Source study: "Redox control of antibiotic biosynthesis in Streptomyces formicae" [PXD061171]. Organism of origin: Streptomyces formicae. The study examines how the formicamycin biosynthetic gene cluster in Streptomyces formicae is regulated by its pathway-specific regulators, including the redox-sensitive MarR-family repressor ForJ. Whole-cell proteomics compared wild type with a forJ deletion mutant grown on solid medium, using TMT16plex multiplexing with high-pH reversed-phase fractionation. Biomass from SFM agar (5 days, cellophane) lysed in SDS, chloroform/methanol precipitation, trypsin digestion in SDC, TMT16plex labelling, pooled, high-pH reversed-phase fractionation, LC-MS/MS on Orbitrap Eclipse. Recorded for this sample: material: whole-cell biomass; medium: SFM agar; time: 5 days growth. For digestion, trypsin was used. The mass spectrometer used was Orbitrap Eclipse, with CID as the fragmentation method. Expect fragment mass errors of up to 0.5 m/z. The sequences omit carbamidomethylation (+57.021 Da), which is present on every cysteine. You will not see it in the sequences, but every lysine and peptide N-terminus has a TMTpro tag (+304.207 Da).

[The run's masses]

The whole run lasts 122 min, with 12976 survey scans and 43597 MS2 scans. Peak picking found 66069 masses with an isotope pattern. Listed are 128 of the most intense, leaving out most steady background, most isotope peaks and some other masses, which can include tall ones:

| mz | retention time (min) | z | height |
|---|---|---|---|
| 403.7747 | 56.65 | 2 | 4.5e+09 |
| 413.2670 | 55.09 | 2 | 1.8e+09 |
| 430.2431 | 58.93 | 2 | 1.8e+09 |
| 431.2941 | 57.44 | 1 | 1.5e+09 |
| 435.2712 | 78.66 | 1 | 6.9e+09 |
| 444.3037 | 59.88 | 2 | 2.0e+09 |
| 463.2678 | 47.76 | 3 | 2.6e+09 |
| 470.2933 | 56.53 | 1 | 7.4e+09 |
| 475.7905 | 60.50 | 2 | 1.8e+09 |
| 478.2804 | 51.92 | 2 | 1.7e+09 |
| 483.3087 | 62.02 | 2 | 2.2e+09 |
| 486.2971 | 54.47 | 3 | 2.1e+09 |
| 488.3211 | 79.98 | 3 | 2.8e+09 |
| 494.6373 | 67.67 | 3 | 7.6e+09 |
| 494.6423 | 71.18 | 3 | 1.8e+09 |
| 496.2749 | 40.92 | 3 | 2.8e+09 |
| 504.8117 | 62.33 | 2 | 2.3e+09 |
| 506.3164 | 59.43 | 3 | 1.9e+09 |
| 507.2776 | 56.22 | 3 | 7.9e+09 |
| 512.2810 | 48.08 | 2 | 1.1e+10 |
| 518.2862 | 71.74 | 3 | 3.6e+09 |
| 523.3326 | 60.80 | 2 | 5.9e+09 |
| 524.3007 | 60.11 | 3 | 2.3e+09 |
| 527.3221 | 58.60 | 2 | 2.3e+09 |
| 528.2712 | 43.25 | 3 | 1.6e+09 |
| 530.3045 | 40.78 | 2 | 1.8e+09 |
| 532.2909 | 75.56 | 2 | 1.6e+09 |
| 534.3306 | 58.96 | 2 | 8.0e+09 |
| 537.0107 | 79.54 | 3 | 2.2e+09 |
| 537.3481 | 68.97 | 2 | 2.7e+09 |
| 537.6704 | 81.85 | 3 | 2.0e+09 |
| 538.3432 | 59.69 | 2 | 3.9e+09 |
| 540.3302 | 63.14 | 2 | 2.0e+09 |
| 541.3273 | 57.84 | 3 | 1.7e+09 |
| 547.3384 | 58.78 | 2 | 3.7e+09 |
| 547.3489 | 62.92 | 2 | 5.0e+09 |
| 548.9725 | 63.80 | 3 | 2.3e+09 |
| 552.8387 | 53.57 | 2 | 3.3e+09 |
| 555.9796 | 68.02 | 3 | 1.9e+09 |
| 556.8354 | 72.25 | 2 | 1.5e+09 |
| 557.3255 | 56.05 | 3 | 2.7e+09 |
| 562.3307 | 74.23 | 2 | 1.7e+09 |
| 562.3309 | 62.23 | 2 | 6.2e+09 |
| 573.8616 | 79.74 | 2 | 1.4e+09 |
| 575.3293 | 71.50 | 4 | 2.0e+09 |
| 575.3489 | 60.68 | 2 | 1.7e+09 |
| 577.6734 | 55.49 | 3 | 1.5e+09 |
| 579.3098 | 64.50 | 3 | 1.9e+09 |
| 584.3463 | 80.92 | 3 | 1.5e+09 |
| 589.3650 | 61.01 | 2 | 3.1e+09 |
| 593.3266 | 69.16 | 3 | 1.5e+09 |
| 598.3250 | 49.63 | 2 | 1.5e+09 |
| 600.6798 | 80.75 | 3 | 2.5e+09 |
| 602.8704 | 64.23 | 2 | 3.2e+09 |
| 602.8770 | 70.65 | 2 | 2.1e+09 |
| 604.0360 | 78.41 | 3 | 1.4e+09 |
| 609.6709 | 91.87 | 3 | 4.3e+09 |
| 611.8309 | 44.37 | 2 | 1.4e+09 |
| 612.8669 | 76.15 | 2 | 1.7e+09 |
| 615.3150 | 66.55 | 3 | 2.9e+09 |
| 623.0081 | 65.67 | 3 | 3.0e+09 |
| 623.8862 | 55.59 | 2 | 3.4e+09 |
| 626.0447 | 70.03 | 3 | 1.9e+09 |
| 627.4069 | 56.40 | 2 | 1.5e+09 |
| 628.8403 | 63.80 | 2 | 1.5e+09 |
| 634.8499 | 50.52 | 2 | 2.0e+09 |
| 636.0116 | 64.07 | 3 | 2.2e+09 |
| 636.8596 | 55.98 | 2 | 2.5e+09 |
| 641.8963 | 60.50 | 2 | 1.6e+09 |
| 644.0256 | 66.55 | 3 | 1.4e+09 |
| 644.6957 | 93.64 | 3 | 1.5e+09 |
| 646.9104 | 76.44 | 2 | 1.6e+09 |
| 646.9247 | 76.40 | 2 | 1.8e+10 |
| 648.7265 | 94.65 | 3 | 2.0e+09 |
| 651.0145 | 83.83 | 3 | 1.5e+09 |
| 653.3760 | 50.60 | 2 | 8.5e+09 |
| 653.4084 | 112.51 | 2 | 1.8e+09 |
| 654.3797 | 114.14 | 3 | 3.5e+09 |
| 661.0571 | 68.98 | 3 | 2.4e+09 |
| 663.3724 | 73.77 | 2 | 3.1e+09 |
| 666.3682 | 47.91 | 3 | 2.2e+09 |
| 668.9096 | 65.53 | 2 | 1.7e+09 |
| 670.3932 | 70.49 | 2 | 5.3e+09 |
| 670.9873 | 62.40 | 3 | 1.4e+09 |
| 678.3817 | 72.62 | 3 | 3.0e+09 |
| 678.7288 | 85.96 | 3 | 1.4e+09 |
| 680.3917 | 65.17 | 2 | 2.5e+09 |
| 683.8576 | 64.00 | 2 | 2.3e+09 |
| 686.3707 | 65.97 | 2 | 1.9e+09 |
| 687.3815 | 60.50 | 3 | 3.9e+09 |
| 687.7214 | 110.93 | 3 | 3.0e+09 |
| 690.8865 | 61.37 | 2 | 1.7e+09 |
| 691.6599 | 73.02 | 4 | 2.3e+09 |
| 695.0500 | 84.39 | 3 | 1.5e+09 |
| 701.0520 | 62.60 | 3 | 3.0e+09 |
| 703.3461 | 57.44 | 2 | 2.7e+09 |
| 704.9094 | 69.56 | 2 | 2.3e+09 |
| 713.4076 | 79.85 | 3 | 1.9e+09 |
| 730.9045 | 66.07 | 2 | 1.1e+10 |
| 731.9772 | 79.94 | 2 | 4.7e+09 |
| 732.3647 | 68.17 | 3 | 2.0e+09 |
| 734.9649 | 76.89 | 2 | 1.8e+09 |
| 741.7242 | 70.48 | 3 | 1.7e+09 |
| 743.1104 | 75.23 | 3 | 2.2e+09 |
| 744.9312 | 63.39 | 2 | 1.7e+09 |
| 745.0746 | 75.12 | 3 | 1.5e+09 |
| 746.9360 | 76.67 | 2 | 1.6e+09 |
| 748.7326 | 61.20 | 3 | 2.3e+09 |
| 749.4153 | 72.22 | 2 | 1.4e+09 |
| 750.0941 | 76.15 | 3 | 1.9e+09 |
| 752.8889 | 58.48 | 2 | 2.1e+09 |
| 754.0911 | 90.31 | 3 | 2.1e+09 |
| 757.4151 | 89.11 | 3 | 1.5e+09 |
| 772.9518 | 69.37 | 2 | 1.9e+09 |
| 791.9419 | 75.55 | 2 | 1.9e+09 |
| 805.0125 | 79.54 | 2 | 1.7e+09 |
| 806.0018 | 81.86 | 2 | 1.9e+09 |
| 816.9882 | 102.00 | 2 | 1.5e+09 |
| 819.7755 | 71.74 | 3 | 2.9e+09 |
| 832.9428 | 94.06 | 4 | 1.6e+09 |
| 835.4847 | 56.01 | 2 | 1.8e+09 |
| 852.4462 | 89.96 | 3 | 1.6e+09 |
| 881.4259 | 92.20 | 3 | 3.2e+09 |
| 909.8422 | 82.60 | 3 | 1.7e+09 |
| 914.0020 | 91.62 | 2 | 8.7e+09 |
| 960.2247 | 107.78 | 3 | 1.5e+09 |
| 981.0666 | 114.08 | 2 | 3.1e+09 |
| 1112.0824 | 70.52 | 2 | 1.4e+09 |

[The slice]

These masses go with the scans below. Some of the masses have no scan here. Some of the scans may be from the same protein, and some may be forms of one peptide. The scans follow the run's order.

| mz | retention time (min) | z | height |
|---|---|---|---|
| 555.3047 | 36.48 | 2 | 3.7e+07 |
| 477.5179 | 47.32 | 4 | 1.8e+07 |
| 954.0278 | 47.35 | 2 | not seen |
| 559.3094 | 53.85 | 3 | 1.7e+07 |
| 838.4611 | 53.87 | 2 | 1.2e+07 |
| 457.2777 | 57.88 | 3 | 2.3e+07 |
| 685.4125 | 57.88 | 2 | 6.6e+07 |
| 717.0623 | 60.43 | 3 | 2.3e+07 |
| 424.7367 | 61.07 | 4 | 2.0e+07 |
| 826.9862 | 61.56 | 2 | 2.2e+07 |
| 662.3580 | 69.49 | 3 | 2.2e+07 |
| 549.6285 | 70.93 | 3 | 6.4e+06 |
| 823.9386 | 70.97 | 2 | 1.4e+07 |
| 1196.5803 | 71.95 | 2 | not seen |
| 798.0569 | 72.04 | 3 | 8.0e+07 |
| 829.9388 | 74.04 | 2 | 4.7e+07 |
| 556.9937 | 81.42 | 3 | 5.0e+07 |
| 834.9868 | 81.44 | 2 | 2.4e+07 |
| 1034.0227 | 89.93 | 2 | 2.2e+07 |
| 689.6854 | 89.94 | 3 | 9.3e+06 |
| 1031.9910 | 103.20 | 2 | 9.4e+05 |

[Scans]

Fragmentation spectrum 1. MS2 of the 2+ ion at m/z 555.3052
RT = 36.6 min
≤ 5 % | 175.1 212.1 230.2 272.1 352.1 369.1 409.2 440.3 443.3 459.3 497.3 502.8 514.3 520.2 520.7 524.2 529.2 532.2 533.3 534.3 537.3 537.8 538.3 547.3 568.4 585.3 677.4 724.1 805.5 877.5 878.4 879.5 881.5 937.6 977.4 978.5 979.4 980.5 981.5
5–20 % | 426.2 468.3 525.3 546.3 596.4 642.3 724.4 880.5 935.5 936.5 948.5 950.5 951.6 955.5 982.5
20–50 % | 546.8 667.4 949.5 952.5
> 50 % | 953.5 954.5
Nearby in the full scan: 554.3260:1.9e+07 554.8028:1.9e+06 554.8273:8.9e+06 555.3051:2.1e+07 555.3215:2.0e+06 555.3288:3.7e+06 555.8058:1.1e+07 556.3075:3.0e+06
Peak labels: 175.1 = y1, 443.3 = y4, 514.3 = y5, 642.3 = y7, 468.3 = b1, 525.3 = b2, 596.4 = b3, 667.4 = b4, 724.4 = b5, 935.5 = b7, 369.1 = y3-NH3, 426.2 = y4-NH3, 440.3 = a1, 546.3 = p-H2O++, 936.5 = b7 iso1
Best candidate: YGAAGPNR
Confidence in the match: 99%
From: Putative NLP/P60 family protein (Putative secreted protein) (KY5_0375, A0A291Q1J0)

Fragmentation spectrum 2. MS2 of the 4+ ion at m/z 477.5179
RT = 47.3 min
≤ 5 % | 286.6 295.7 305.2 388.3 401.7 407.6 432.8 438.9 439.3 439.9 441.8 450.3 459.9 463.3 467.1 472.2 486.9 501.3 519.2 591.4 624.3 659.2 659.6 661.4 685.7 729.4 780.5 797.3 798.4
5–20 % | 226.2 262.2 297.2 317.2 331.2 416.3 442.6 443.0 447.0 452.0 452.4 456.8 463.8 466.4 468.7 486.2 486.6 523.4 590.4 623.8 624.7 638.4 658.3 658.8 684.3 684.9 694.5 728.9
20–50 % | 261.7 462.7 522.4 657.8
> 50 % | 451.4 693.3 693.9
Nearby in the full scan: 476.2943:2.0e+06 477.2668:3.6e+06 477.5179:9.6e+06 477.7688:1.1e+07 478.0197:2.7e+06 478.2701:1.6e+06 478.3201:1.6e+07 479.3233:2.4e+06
Peak labels: 451.4 = y1, 522.4 = y2, 261.7 = y2++, 623.8 = y10++, 519.2 = b2, 590.4 = b3, 661.4 = b4, 657.8 = b11++, 693.3 = b12++, 728.9 = b13++, 523.4 = y2 iso1, 591.4 = b3 iso1
Best candidate: LTAASDEHGGAAAK
Confidence in the match: 75%
Close rivals: something else, probability 25%
From: Conserved membrane protein in copper uptake, YcnI (KY5_3980, A0A291QBQ3), if the peptide is right

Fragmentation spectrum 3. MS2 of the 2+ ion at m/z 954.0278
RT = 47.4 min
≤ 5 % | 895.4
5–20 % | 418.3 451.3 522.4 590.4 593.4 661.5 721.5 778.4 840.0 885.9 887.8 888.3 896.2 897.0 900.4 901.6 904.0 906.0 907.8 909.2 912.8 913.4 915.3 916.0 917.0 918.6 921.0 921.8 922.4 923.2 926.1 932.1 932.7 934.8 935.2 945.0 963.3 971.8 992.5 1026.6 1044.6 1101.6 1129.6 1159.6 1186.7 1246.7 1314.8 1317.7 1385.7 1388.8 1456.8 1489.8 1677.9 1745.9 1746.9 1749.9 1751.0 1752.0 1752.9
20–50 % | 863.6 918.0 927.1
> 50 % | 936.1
Peak labels: 451.3 = y1, 522.4 = y2, 593.4 = y3, 721.5 = y5, 778.4 = y6, 1044.6 = y8, 1159.6 = y9, 1246.7 = y10, 1317.7 = y11, 1388.8 = y12, 1489.8 = y13, 418.3 = b1, 590.4 = b3, 661.5 = b4, 863.6 = b6, 992.5 = b7, 1129.6 = b8, 1186.7 = b9, 1314.8 = b11, 1385.7 = b12, 1456.8 = b13, 1026.6 = y8-H2O, 1101.6 = a8, 945.0 = p-H2O++
Best candidate: LTAASDEHGGAAAK
Confidence in the match: 99%
From: Conserved membrane protein in copper uptake, YcnI (KY5_3980, A0A291QBQ3)

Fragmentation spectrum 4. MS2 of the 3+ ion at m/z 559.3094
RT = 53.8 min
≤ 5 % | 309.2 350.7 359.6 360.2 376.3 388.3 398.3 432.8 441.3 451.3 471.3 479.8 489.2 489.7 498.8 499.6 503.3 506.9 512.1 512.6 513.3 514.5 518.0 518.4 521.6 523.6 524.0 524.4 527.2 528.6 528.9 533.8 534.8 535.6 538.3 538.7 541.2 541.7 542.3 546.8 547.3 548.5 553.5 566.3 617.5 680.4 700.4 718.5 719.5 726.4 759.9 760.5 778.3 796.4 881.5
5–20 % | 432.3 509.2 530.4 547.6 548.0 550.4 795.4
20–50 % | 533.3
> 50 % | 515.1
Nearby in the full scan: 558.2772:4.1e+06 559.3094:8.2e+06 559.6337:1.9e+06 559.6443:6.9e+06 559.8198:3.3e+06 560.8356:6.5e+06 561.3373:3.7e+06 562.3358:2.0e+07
Peak labels: 566.3 = y2, 680.4 = y3, 795.4 = y4, 398.3 = y4++, 479.8 = y5++, 530.4 = y6++, 617.5 = b3, 718.5 = b4, 441.3 = b5++, 498.8 = b6++, 432.3 = b5-H2O++, 719.5 = b4 iso1, 796.4 = y4 iso1
Best candidate: AIQTYDNKD
Confidence in the match: 90%
From: Conserved membrane protein in copper uptake, YcnI (KY5_3980, A0A291QBQ3)

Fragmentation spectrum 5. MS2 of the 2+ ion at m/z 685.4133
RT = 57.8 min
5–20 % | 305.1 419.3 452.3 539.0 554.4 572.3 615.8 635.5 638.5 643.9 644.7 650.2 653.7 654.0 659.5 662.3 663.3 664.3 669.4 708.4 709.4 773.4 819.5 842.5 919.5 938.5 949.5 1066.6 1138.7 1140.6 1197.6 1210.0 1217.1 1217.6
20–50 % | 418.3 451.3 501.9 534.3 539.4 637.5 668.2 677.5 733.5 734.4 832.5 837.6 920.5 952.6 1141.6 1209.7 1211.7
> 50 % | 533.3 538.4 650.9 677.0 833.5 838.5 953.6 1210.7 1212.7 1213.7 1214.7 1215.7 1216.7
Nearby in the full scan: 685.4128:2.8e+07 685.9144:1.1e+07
Peak labels: 451.3 = y1, 538.4 = y2, 637.5 = y3, 708.4 = y4, 837.6 = y5, 952.6 = y6, 418.3 = b1, 533.3 = b2, 662.3 = b3, 733.5 = b4, 832.5 = b5, 919.5 = b6, 819.5 = y5-H2O, 452.3 = y1 iso1
Best candidate: IDEAVSK
Confidence in the match: 99%
From: Conserved membrane protein in copper uptake, YcnI (KY5_3980, A0A291QBQ3)

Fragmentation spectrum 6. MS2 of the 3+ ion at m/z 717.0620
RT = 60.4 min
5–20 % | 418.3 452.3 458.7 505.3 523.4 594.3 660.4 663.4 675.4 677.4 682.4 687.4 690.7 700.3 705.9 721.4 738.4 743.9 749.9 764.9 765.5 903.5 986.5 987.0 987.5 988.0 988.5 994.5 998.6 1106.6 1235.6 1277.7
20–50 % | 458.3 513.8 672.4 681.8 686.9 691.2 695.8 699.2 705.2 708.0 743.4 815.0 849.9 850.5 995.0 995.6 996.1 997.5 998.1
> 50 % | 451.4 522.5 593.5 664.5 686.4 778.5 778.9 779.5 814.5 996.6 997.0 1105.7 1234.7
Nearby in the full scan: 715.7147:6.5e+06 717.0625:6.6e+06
Against scan 3, the neutral mass is about 242.12 Da heavier. Recurring here: scan 3's b1, y1, y2, y3, y5 and y6. Moved by the same mass: scan 3's b4 to 903.5 (b6 here), b6 to 1105.7 (b8 here), b7 to 1234.7 (b9 here).
Peak labels: 451.4 = y1, 522.5 = y2, 593.5 = y3, 664.5 = y4, 721.4 = y5, 778.5 = y6, 418.3 = b1, 660.4 = b3, 903.5 = b6, 1105.7 = b8, 1234.7 = b9, 686.4 = b10++, 743.4 = b12++, 778.9 = b13++, 814.5 = b14++, 849.9 = b15++, 677.4 = b10-H2O++, 452.3 = y1 iso1, 523.4 = y2 iso1, 594.3 = y3 iso1, 1106.6 = b8 iso1, 1235.6 = b9 iso1
Best candidate: LELTAASDEHGGAAAK
Confidence in the match: 99%
From: Conserved membrane protein in copper uptake, YcnI (KY5_3980, A0A291QBQ3)

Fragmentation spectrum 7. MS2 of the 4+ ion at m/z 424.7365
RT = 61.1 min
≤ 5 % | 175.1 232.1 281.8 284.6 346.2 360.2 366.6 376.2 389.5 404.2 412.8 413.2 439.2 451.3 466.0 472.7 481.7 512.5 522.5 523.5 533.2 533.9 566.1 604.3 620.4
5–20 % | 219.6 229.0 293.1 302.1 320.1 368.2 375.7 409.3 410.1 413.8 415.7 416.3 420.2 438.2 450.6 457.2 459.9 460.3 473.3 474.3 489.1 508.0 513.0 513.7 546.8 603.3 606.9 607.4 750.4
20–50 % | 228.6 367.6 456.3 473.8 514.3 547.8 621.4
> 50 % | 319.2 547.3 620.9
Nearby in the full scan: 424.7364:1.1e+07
Peak labels: 175.1 = y1, 232.1 = y2, 319.2 = y3, 456.3 = y4, 228.6 = y4++, 603.3 = y5, 750.4 = y6, 375.7 = y6++, 367.6 = b4++, 473.8 = b6++, 547.3 = b7++, 620.9 = b8++, 460.3 = b9+++, 489.1 = b10+++, 508.0 = b11+++, 438.2 = y4-H2O, 457.2 = y4 iso1, 604.3 = y5 iso1
Best candidate: TRGDLVFFHSGR
Confidence in the match: 99%
From: Putative NLP/P60 family protein (Putative secreted protein) (KY5_0375, A0A291Q1J0)

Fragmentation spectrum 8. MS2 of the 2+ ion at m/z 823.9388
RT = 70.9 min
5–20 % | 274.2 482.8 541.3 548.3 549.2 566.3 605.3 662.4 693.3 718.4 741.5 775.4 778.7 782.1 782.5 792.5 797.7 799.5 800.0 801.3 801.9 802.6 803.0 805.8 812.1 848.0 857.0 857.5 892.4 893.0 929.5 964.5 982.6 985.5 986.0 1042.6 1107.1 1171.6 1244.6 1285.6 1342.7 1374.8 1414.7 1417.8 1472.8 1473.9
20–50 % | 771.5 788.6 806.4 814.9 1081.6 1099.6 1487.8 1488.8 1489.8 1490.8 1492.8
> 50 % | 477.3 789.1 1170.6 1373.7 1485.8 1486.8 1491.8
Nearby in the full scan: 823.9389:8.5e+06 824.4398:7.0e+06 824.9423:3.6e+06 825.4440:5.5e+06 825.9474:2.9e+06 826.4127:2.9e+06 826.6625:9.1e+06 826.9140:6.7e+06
Peak labels: 274.2 = y2, 566.3 = y4, 929.5 = y7, 1042.6 = y8, 1099.6 = y9, 1170.6 = y10, 1285.6 = y11, 477.3 = b2, 605.3 = b4, 718.4 = b5, 982.6 = b7, 1081.6 = b8, 1244.6 = b9, 1373.7 = b10, 1472.8 = b11, 964.5 = b7-H2O, 548.3 = b3 or y4-H2O, 814.9 = p-H2O++, 1171.6 = y10 iso1, 1374.8 = b10 iso1, 1473.9 = b11 iso1
Best candidate: GDAGLTYVYEVR
Confidence in the match: 99%
From: Ring canal kelch-like protein (KY5_0169, A0A291Q108)

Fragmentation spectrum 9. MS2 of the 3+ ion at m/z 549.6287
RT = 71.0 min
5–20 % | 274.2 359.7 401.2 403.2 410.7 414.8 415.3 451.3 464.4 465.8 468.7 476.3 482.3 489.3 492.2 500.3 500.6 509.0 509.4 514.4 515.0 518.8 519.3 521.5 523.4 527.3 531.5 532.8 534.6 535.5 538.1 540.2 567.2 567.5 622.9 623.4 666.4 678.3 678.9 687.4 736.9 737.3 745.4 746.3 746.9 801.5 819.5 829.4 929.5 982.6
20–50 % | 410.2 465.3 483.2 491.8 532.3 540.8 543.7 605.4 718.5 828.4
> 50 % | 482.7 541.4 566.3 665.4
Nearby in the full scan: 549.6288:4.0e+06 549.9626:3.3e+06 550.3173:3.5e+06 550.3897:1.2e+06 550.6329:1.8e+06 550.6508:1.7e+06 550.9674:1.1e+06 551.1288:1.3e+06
Same neutral mass as scan 8, in a different charge state and at about the same time. Recurring here: scan 8's b4, b5, b7, y2, y4 and y7.
Peak labels: 274.2 = y2, 403.2 = y3, 566.3 = y4, 665.4 = y5, 828.4 = y6, 414.8 = y6++, 929.5 = y7, 465.3 = y7++, 605.4 = b4, 718.5 = b5, 819.5 = b6, 410.2 = b6++, 982.6 = b7, 491.8 = b7++, 541.4 = b8++, 622.9 = b9++, 687.4 = b10++, 736.9 = b11++, 801.5 = b6-H2O, 482.7 = b7-H2O++, 543.7 = p-H2O+++, 567.2 = y4 iso1, 666.4 = y5 iso1, 829.4 = y6 iso1
Best candidate: GDAGLTYVYEVR
Confidence in the match: 99%
From: Ring canal kelch-like protein (KY5_0169, A0A291Q108)

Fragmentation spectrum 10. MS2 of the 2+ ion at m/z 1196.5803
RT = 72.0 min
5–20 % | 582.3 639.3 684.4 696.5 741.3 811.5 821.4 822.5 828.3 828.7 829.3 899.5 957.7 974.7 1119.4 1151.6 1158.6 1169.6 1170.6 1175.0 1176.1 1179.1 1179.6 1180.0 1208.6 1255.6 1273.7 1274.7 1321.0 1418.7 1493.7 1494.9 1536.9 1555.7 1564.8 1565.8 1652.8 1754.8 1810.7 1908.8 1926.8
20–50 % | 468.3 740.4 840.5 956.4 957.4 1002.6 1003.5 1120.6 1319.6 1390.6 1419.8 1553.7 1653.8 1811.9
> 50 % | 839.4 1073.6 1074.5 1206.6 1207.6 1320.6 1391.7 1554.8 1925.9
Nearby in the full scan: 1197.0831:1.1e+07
Peak labels: 684.4 = y5, 828.3 = y7, 899.5 = y8, 956.4 = y9, 1119.4 = y10, 1206.6 = y11, 1319.6 = y12, 1390.6 = y13, 1553.7 = y14, 1652.8 = y15, 1810.7 = y17, 468.3 = b1, 582.3 = b2, 639.3 = b3, 740.4 = b4, 839.4 = b5, 1002.6 = b6, 1073.6 = b7, 1273.7 = b9, 1493.7 = b11, 1564.8 = b12, 821.4 = b5-H2O, 822.5 = b5-NH3, 1169.6 = b8-NH3, 1255.6 = b9-H2O, 1418.7 = b10-H2O, 811.5 = a5, 974.7 = a6, 1158.6 = a8, 741.3 = b4 iso1, 840.5 = b5 iso1, 957.4 = y9 iso1, 1074.5 = b7 iso1, 1170.6 = b8-NH3 iso1, 1565.8 = b12 iso1
Best candidate: YNGTVYAISYGAGSSCVYR
Confidence in the match: 99%
From: Secreted protein (KY5_2425, A0A291Q7H0)

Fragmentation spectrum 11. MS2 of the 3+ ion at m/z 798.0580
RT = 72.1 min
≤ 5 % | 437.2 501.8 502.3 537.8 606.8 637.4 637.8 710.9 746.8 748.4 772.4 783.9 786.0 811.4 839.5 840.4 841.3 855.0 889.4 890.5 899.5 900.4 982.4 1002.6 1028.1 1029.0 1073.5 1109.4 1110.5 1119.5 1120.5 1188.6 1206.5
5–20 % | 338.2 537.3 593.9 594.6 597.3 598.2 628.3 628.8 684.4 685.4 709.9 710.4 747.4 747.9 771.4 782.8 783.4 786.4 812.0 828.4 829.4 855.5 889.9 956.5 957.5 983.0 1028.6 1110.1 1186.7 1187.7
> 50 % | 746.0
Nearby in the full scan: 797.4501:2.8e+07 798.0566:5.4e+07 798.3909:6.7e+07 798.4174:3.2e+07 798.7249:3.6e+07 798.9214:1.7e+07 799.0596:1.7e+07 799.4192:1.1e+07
Same neutral mass as scan 10, at another charge and at about the same time. Shared peaks include that scan's b6, b7, y5, y7, y8, y9, y10 and y11.
Peak labels: 338.2 = y2, 437.2 = y3, 597.3 = y4, 684.4 = y5, 771.4 = y6, 828.4 = y7, 899.5 = y8, 956.5 = y9, 1119.5 = y10, 1206.5 = y11, 839.5 = b5, 1002.6 = b6, 1073.5 = b7, 537.3 = b7++, 1186.7 = b8, 593.9 = b8++, 637.4 = b9++, 747.4 = b11++, 782.8 = b12++, 855.0 = b14++, 1028.1 = b17++, 628.3 = b9-H2O++, 710.4 = b10-H2O++ or b10-NH3++, 889.9 = b15-H2O++ or b15-NH3++, 598.2 = y4 iso1, 685.4 = y5 iso1, 772.4 = y6 iso1, 829.4 = y7 iso1, 840.4 = b5 iso1, 957.5 = y9 iso1, 1120.5 = y10 iso1, 1187.7 = b8 iso1
Best candidate: YNGTVYAISYGAGSSCVYR
Confidence in the match: 99%
From: Secreted protein (KY5_2425, A0A291Q7H0)

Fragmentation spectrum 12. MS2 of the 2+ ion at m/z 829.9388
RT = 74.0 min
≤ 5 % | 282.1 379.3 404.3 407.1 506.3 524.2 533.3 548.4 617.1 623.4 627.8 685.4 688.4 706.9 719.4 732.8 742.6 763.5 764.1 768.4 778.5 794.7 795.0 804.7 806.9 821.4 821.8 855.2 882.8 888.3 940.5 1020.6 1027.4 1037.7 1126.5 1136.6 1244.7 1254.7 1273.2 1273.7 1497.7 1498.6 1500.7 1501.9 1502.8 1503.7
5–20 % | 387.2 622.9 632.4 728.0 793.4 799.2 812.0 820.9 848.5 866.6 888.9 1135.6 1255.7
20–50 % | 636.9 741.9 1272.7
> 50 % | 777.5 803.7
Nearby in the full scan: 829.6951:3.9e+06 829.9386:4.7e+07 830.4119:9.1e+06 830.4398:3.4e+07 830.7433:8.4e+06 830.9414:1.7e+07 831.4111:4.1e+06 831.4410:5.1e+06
Peak labels: 387.2 = y4, 524.2 = y5, 793.4 = y8, 1027.4 = y10, 404.3 = b1, 533.3 = b2, 632.4 = b3, 719.4 = b4, 866.6 = b5, 1020.6 = b7, 1135.6 = b8, 1272.7 = b9, 636.9 = b9++, 685.4 = b10++, 741.9 = b11++, 777.5 = b12++, 506.3 = y5-H2O, 848.5 = b5-H2O, 1254.7 = b9-H2O, 820.9 = p-H2O++, 1136.6 = b8 iso1
Best candidate: VEVSFPGDHPLAS
Confidence in the match: 99%
From: Conserved membrane protein in copper uptake, YcnI (KY5_3980, A0A291QBQ3)

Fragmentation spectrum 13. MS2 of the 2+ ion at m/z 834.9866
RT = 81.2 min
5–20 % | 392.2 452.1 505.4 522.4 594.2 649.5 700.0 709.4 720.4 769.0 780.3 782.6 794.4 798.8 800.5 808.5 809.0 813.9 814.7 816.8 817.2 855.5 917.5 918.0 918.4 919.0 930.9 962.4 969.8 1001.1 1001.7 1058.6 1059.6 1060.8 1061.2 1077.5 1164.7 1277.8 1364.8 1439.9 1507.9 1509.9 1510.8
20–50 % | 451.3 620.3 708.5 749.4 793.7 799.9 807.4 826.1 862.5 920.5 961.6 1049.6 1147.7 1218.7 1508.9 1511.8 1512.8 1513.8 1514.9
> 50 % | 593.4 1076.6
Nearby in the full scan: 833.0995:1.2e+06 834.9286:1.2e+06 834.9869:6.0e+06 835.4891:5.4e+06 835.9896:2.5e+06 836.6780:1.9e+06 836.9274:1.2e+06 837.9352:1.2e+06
Peak labels: 451.3 = y1, 522.4 = y2, 593.4 = y3, 708.5 = y4, 807.4 = y5, 920.5 = y6, 1049.6 = y7, 1164.7 = y8, 1277.8 = y9, 392.2 = b1, 620.3 = b3, 749.4 = b4, 862.5 = b5, 961.6 = b6, 1076.6 = b7, 1147.7 = b8, 1218.7 = b9, 1058.6 = b7-H2O, 1059.6 = b7-NH3, 826.1 = p-H2O++, 709.4 = y4 iso1, 808.5 = y5 iso1, 962.4 = b6 iso1, 1077.5 = b7 iso1
Best candidate: SLDELVDAAK
Confidence in the match: 99%
From: ABC transporter sugar-binding protein (KY5_2552, A0A291Q707)

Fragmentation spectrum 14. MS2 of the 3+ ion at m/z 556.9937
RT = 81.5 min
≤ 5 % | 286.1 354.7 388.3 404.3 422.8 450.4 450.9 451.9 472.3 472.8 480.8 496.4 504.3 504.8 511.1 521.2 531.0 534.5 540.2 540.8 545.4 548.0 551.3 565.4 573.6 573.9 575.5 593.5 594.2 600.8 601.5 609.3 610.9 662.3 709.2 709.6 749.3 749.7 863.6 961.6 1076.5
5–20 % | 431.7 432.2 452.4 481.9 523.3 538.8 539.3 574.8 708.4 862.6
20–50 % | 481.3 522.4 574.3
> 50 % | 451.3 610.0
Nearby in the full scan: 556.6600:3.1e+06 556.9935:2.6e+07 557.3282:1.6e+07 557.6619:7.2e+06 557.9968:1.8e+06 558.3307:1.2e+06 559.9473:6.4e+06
The same neutral mass as scan 13, at another charge and at about the same time. Shared peaks include that scan's b4, b5, y1, y2, y3 and y4.
Peak labels: 451.3 = y1, 522.4 = y2, 593.5 = y3, 708.4 = y4, 354.7 = y4++, 749.3 = b4, 862.6 = b5, 431.7 = b5++, 481.3 = b6++, 538.8 = b7++, 574.3 = b8++, 610.0 = b9++, 504.3 = y2-H2O, 451.9 = y6-H2O++, 600.8 = b9-H2O++, 523.3 = y2 iso1, 863.6 = b5 iso1
Best candidate: SLDELVDAAK
Confidence in the match: 99%
From: ABC transporter sugar-binding protein (KY5_2552, A0A291Q707)

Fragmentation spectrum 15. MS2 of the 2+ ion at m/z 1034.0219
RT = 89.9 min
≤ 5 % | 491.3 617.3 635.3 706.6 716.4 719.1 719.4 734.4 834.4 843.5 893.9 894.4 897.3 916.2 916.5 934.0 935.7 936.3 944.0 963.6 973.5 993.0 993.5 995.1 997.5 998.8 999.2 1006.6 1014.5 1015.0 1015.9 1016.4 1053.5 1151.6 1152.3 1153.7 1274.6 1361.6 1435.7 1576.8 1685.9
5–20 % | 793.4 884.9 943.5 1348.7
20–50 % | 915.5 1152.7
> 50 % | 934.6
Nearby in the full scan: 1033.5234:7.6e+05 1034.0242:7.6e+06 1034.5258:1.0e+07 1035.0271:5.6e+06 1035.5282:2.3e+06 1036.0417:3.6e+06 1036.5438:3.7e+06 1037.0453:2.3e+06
Peak labels: 915.5 = y8, 1274.6 = y11, 1576.8 = y14, 491.3 = b1, 793.4 = b4, 1053.5 = b6, 1152.7 = b7, 1348.7 = b9, 1435.7 = b10, 1685.9 = b12, 943.5 = b14++, 1153.7 = b7 iso1
Best candidate: WSQSPYVPVSSYTVY
Confidence in the match: 99%
From: Ring canal kelch-like protein (KY5_0169, A0A291Q108)

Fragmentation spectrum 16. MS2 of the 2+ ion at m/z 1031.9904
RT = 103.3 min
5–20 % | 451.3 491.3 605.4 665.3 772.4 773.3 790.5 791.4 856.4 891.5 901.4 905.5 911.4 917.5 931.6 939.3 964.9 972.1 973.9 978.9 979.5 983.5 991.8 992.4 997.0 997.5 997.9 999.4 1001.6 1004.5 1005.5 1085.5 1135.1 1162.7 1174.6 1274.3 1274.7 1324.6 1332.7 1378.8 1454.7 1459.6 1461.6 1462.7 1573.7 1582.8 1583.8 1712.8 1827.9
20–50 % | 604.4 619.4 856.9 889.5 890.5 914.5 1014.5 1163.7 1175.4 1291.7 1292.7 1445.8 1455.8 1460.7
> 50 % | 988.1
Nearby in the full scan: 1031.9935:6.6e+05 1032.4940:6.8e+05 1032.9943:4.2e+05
Peak labels: 901.4 = y7, 1174.6 = y10, 1459.6 = y12, 491.3 = b1, 604.4 = b2, 790.5 = b3, 889.5 = b4, 1004.5 = b5, 1162.7 = b7, 1291.7 = b8, 1454.7 = b9, 1582.8 = b10, 1274.7 = b8-NH3, 772.4 = b3-H2O or y6, 605.4 = b2 iso1
Best candidate: WLWVDGTEYQEDFA
Confidence in the match: 99%
From: ABC transporter sugar-binding protein (KY5_2552, A0A291Q707)

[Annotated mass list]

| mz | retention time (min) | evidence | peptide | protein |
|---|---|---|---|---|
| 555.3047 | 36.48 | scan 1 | YGAAGPNR | Putative NLP/P60 family protein (Putative secreted protein) (A0A291Q1J0) |
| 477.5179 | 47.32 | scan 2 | LTAASDEHGGAAAK (uncertain) | Conserved membrane protein in copper uptake, YcnI (A0A291QBQ3), if the peptide is right |
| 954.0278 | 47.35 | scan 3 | LTAASDEHGGAAAK | Conserved membrane protein in copper uptake, YcnI (A0A291QBQ3) |
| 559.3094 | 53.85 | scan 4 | AIQTYDNKD | Conserved membrane protein in copper uptake, YcnI (A0A291QBQ3) |
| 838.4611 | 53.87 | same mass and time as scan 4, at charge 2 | AIQTYDNKD | Conserved membrane protein in copper uptake, YcnI (A0A291QBQ3) |
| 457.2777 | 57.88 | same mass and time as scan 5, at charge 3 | IDEAVSK | Conserved membrane protein in copper uptake, YcnI (A0A291QBQ3) |
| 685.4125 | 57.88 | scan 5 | IDEAVSK | Conserved membrane protein in copper uptake, YcnI (A0A291QBQ3) |
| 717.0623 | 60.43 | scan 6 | LELTAASDEHGGAAAK | Conserved membrane protein in copper uptake, YcnI (A0A291QBQ3) |
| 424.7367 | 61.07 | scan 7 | TRGDLVFFHSGR | Putative NLP/P60 family protein (Putative secreted protein) (A0A291Q1J0) |
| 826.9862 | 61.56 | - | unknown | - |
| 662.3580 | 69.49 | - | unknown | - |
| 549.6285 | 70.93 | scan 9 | GDAGLTYVYEVR | Ring canal kelch-like protein (A0A291Q108) |
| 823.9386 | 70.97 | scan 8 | GDAGLTYVYEVR | Ring canal kelch-like protein (A0A291Q108) |
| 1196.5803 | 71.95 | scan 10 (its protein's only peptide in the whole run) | YNGTVYAISYGAGSSCVYR | Secreted protein (A0A291Q7H0) (rests on one peptide) |
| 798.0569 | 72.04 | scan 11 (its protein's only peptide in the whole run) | YNGTVYAISYGAGSSCVYR | Secreted protein (A0A291Q7H0) (rests on one peptide) |
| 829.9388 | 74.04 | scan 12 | VEVSFPGDHPLAS | Conserved membrane protein in copper uptake, YcnI (A0A291QBQ3) |
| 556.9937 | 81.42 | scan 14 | SLDELVDAAK | ABC transporter sugar-binding protein (A0A291Q707) |
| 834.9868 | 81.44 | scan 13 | SLDELVDAAK | ABC transporter sugar-binding protein (A0A291Q707) |
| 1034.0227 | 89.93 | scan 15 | WSQSPYVPVSSYTVY | Ring canal kelch-like protein (A0A291Q108) |
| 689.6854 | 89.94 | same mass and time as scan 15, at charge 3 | WSQSPYVPVSSYTVY | Ring canal kelch-like protein (A0A291Q108) |
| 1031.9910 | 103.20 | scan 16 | WLWVDGTEYQEDFA | ABC transporter sugar-binding protein (A0A291Q707) |

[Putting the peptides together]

- Scans 1 and 7: 2 peptides of Putative NLP/P60 family protein (Putative secreted protein) (KY5_0375, A0A291Q1J0). These scans cover residues 61-68 and 106-117 of its 157 residues.
- Scans 3, 4, 5, 6 and 12: 5 peptides of Conserved membrane protein in copper uptake, YcnI (KY5_3980, A0A291QBQ3). These scans cover residues 61-73, 102-108, 144-152 and 174-189 of its 240 residues. Scan 2 may belong here too.
- Scans 8, 9 and 15: 2 peptides of Ring canal kelch-like protein (KY5_0169, A0A291Q108). These scans cover residues 211-222 and 268-282 of its 445 residues.
- Scans 13, 14 and 16: 2 peptides of ABC transporter sugar-binding protein (KY5_2552, A0A291Q707). These scans cover residues 165-174 and 318-331 of its 418 residues.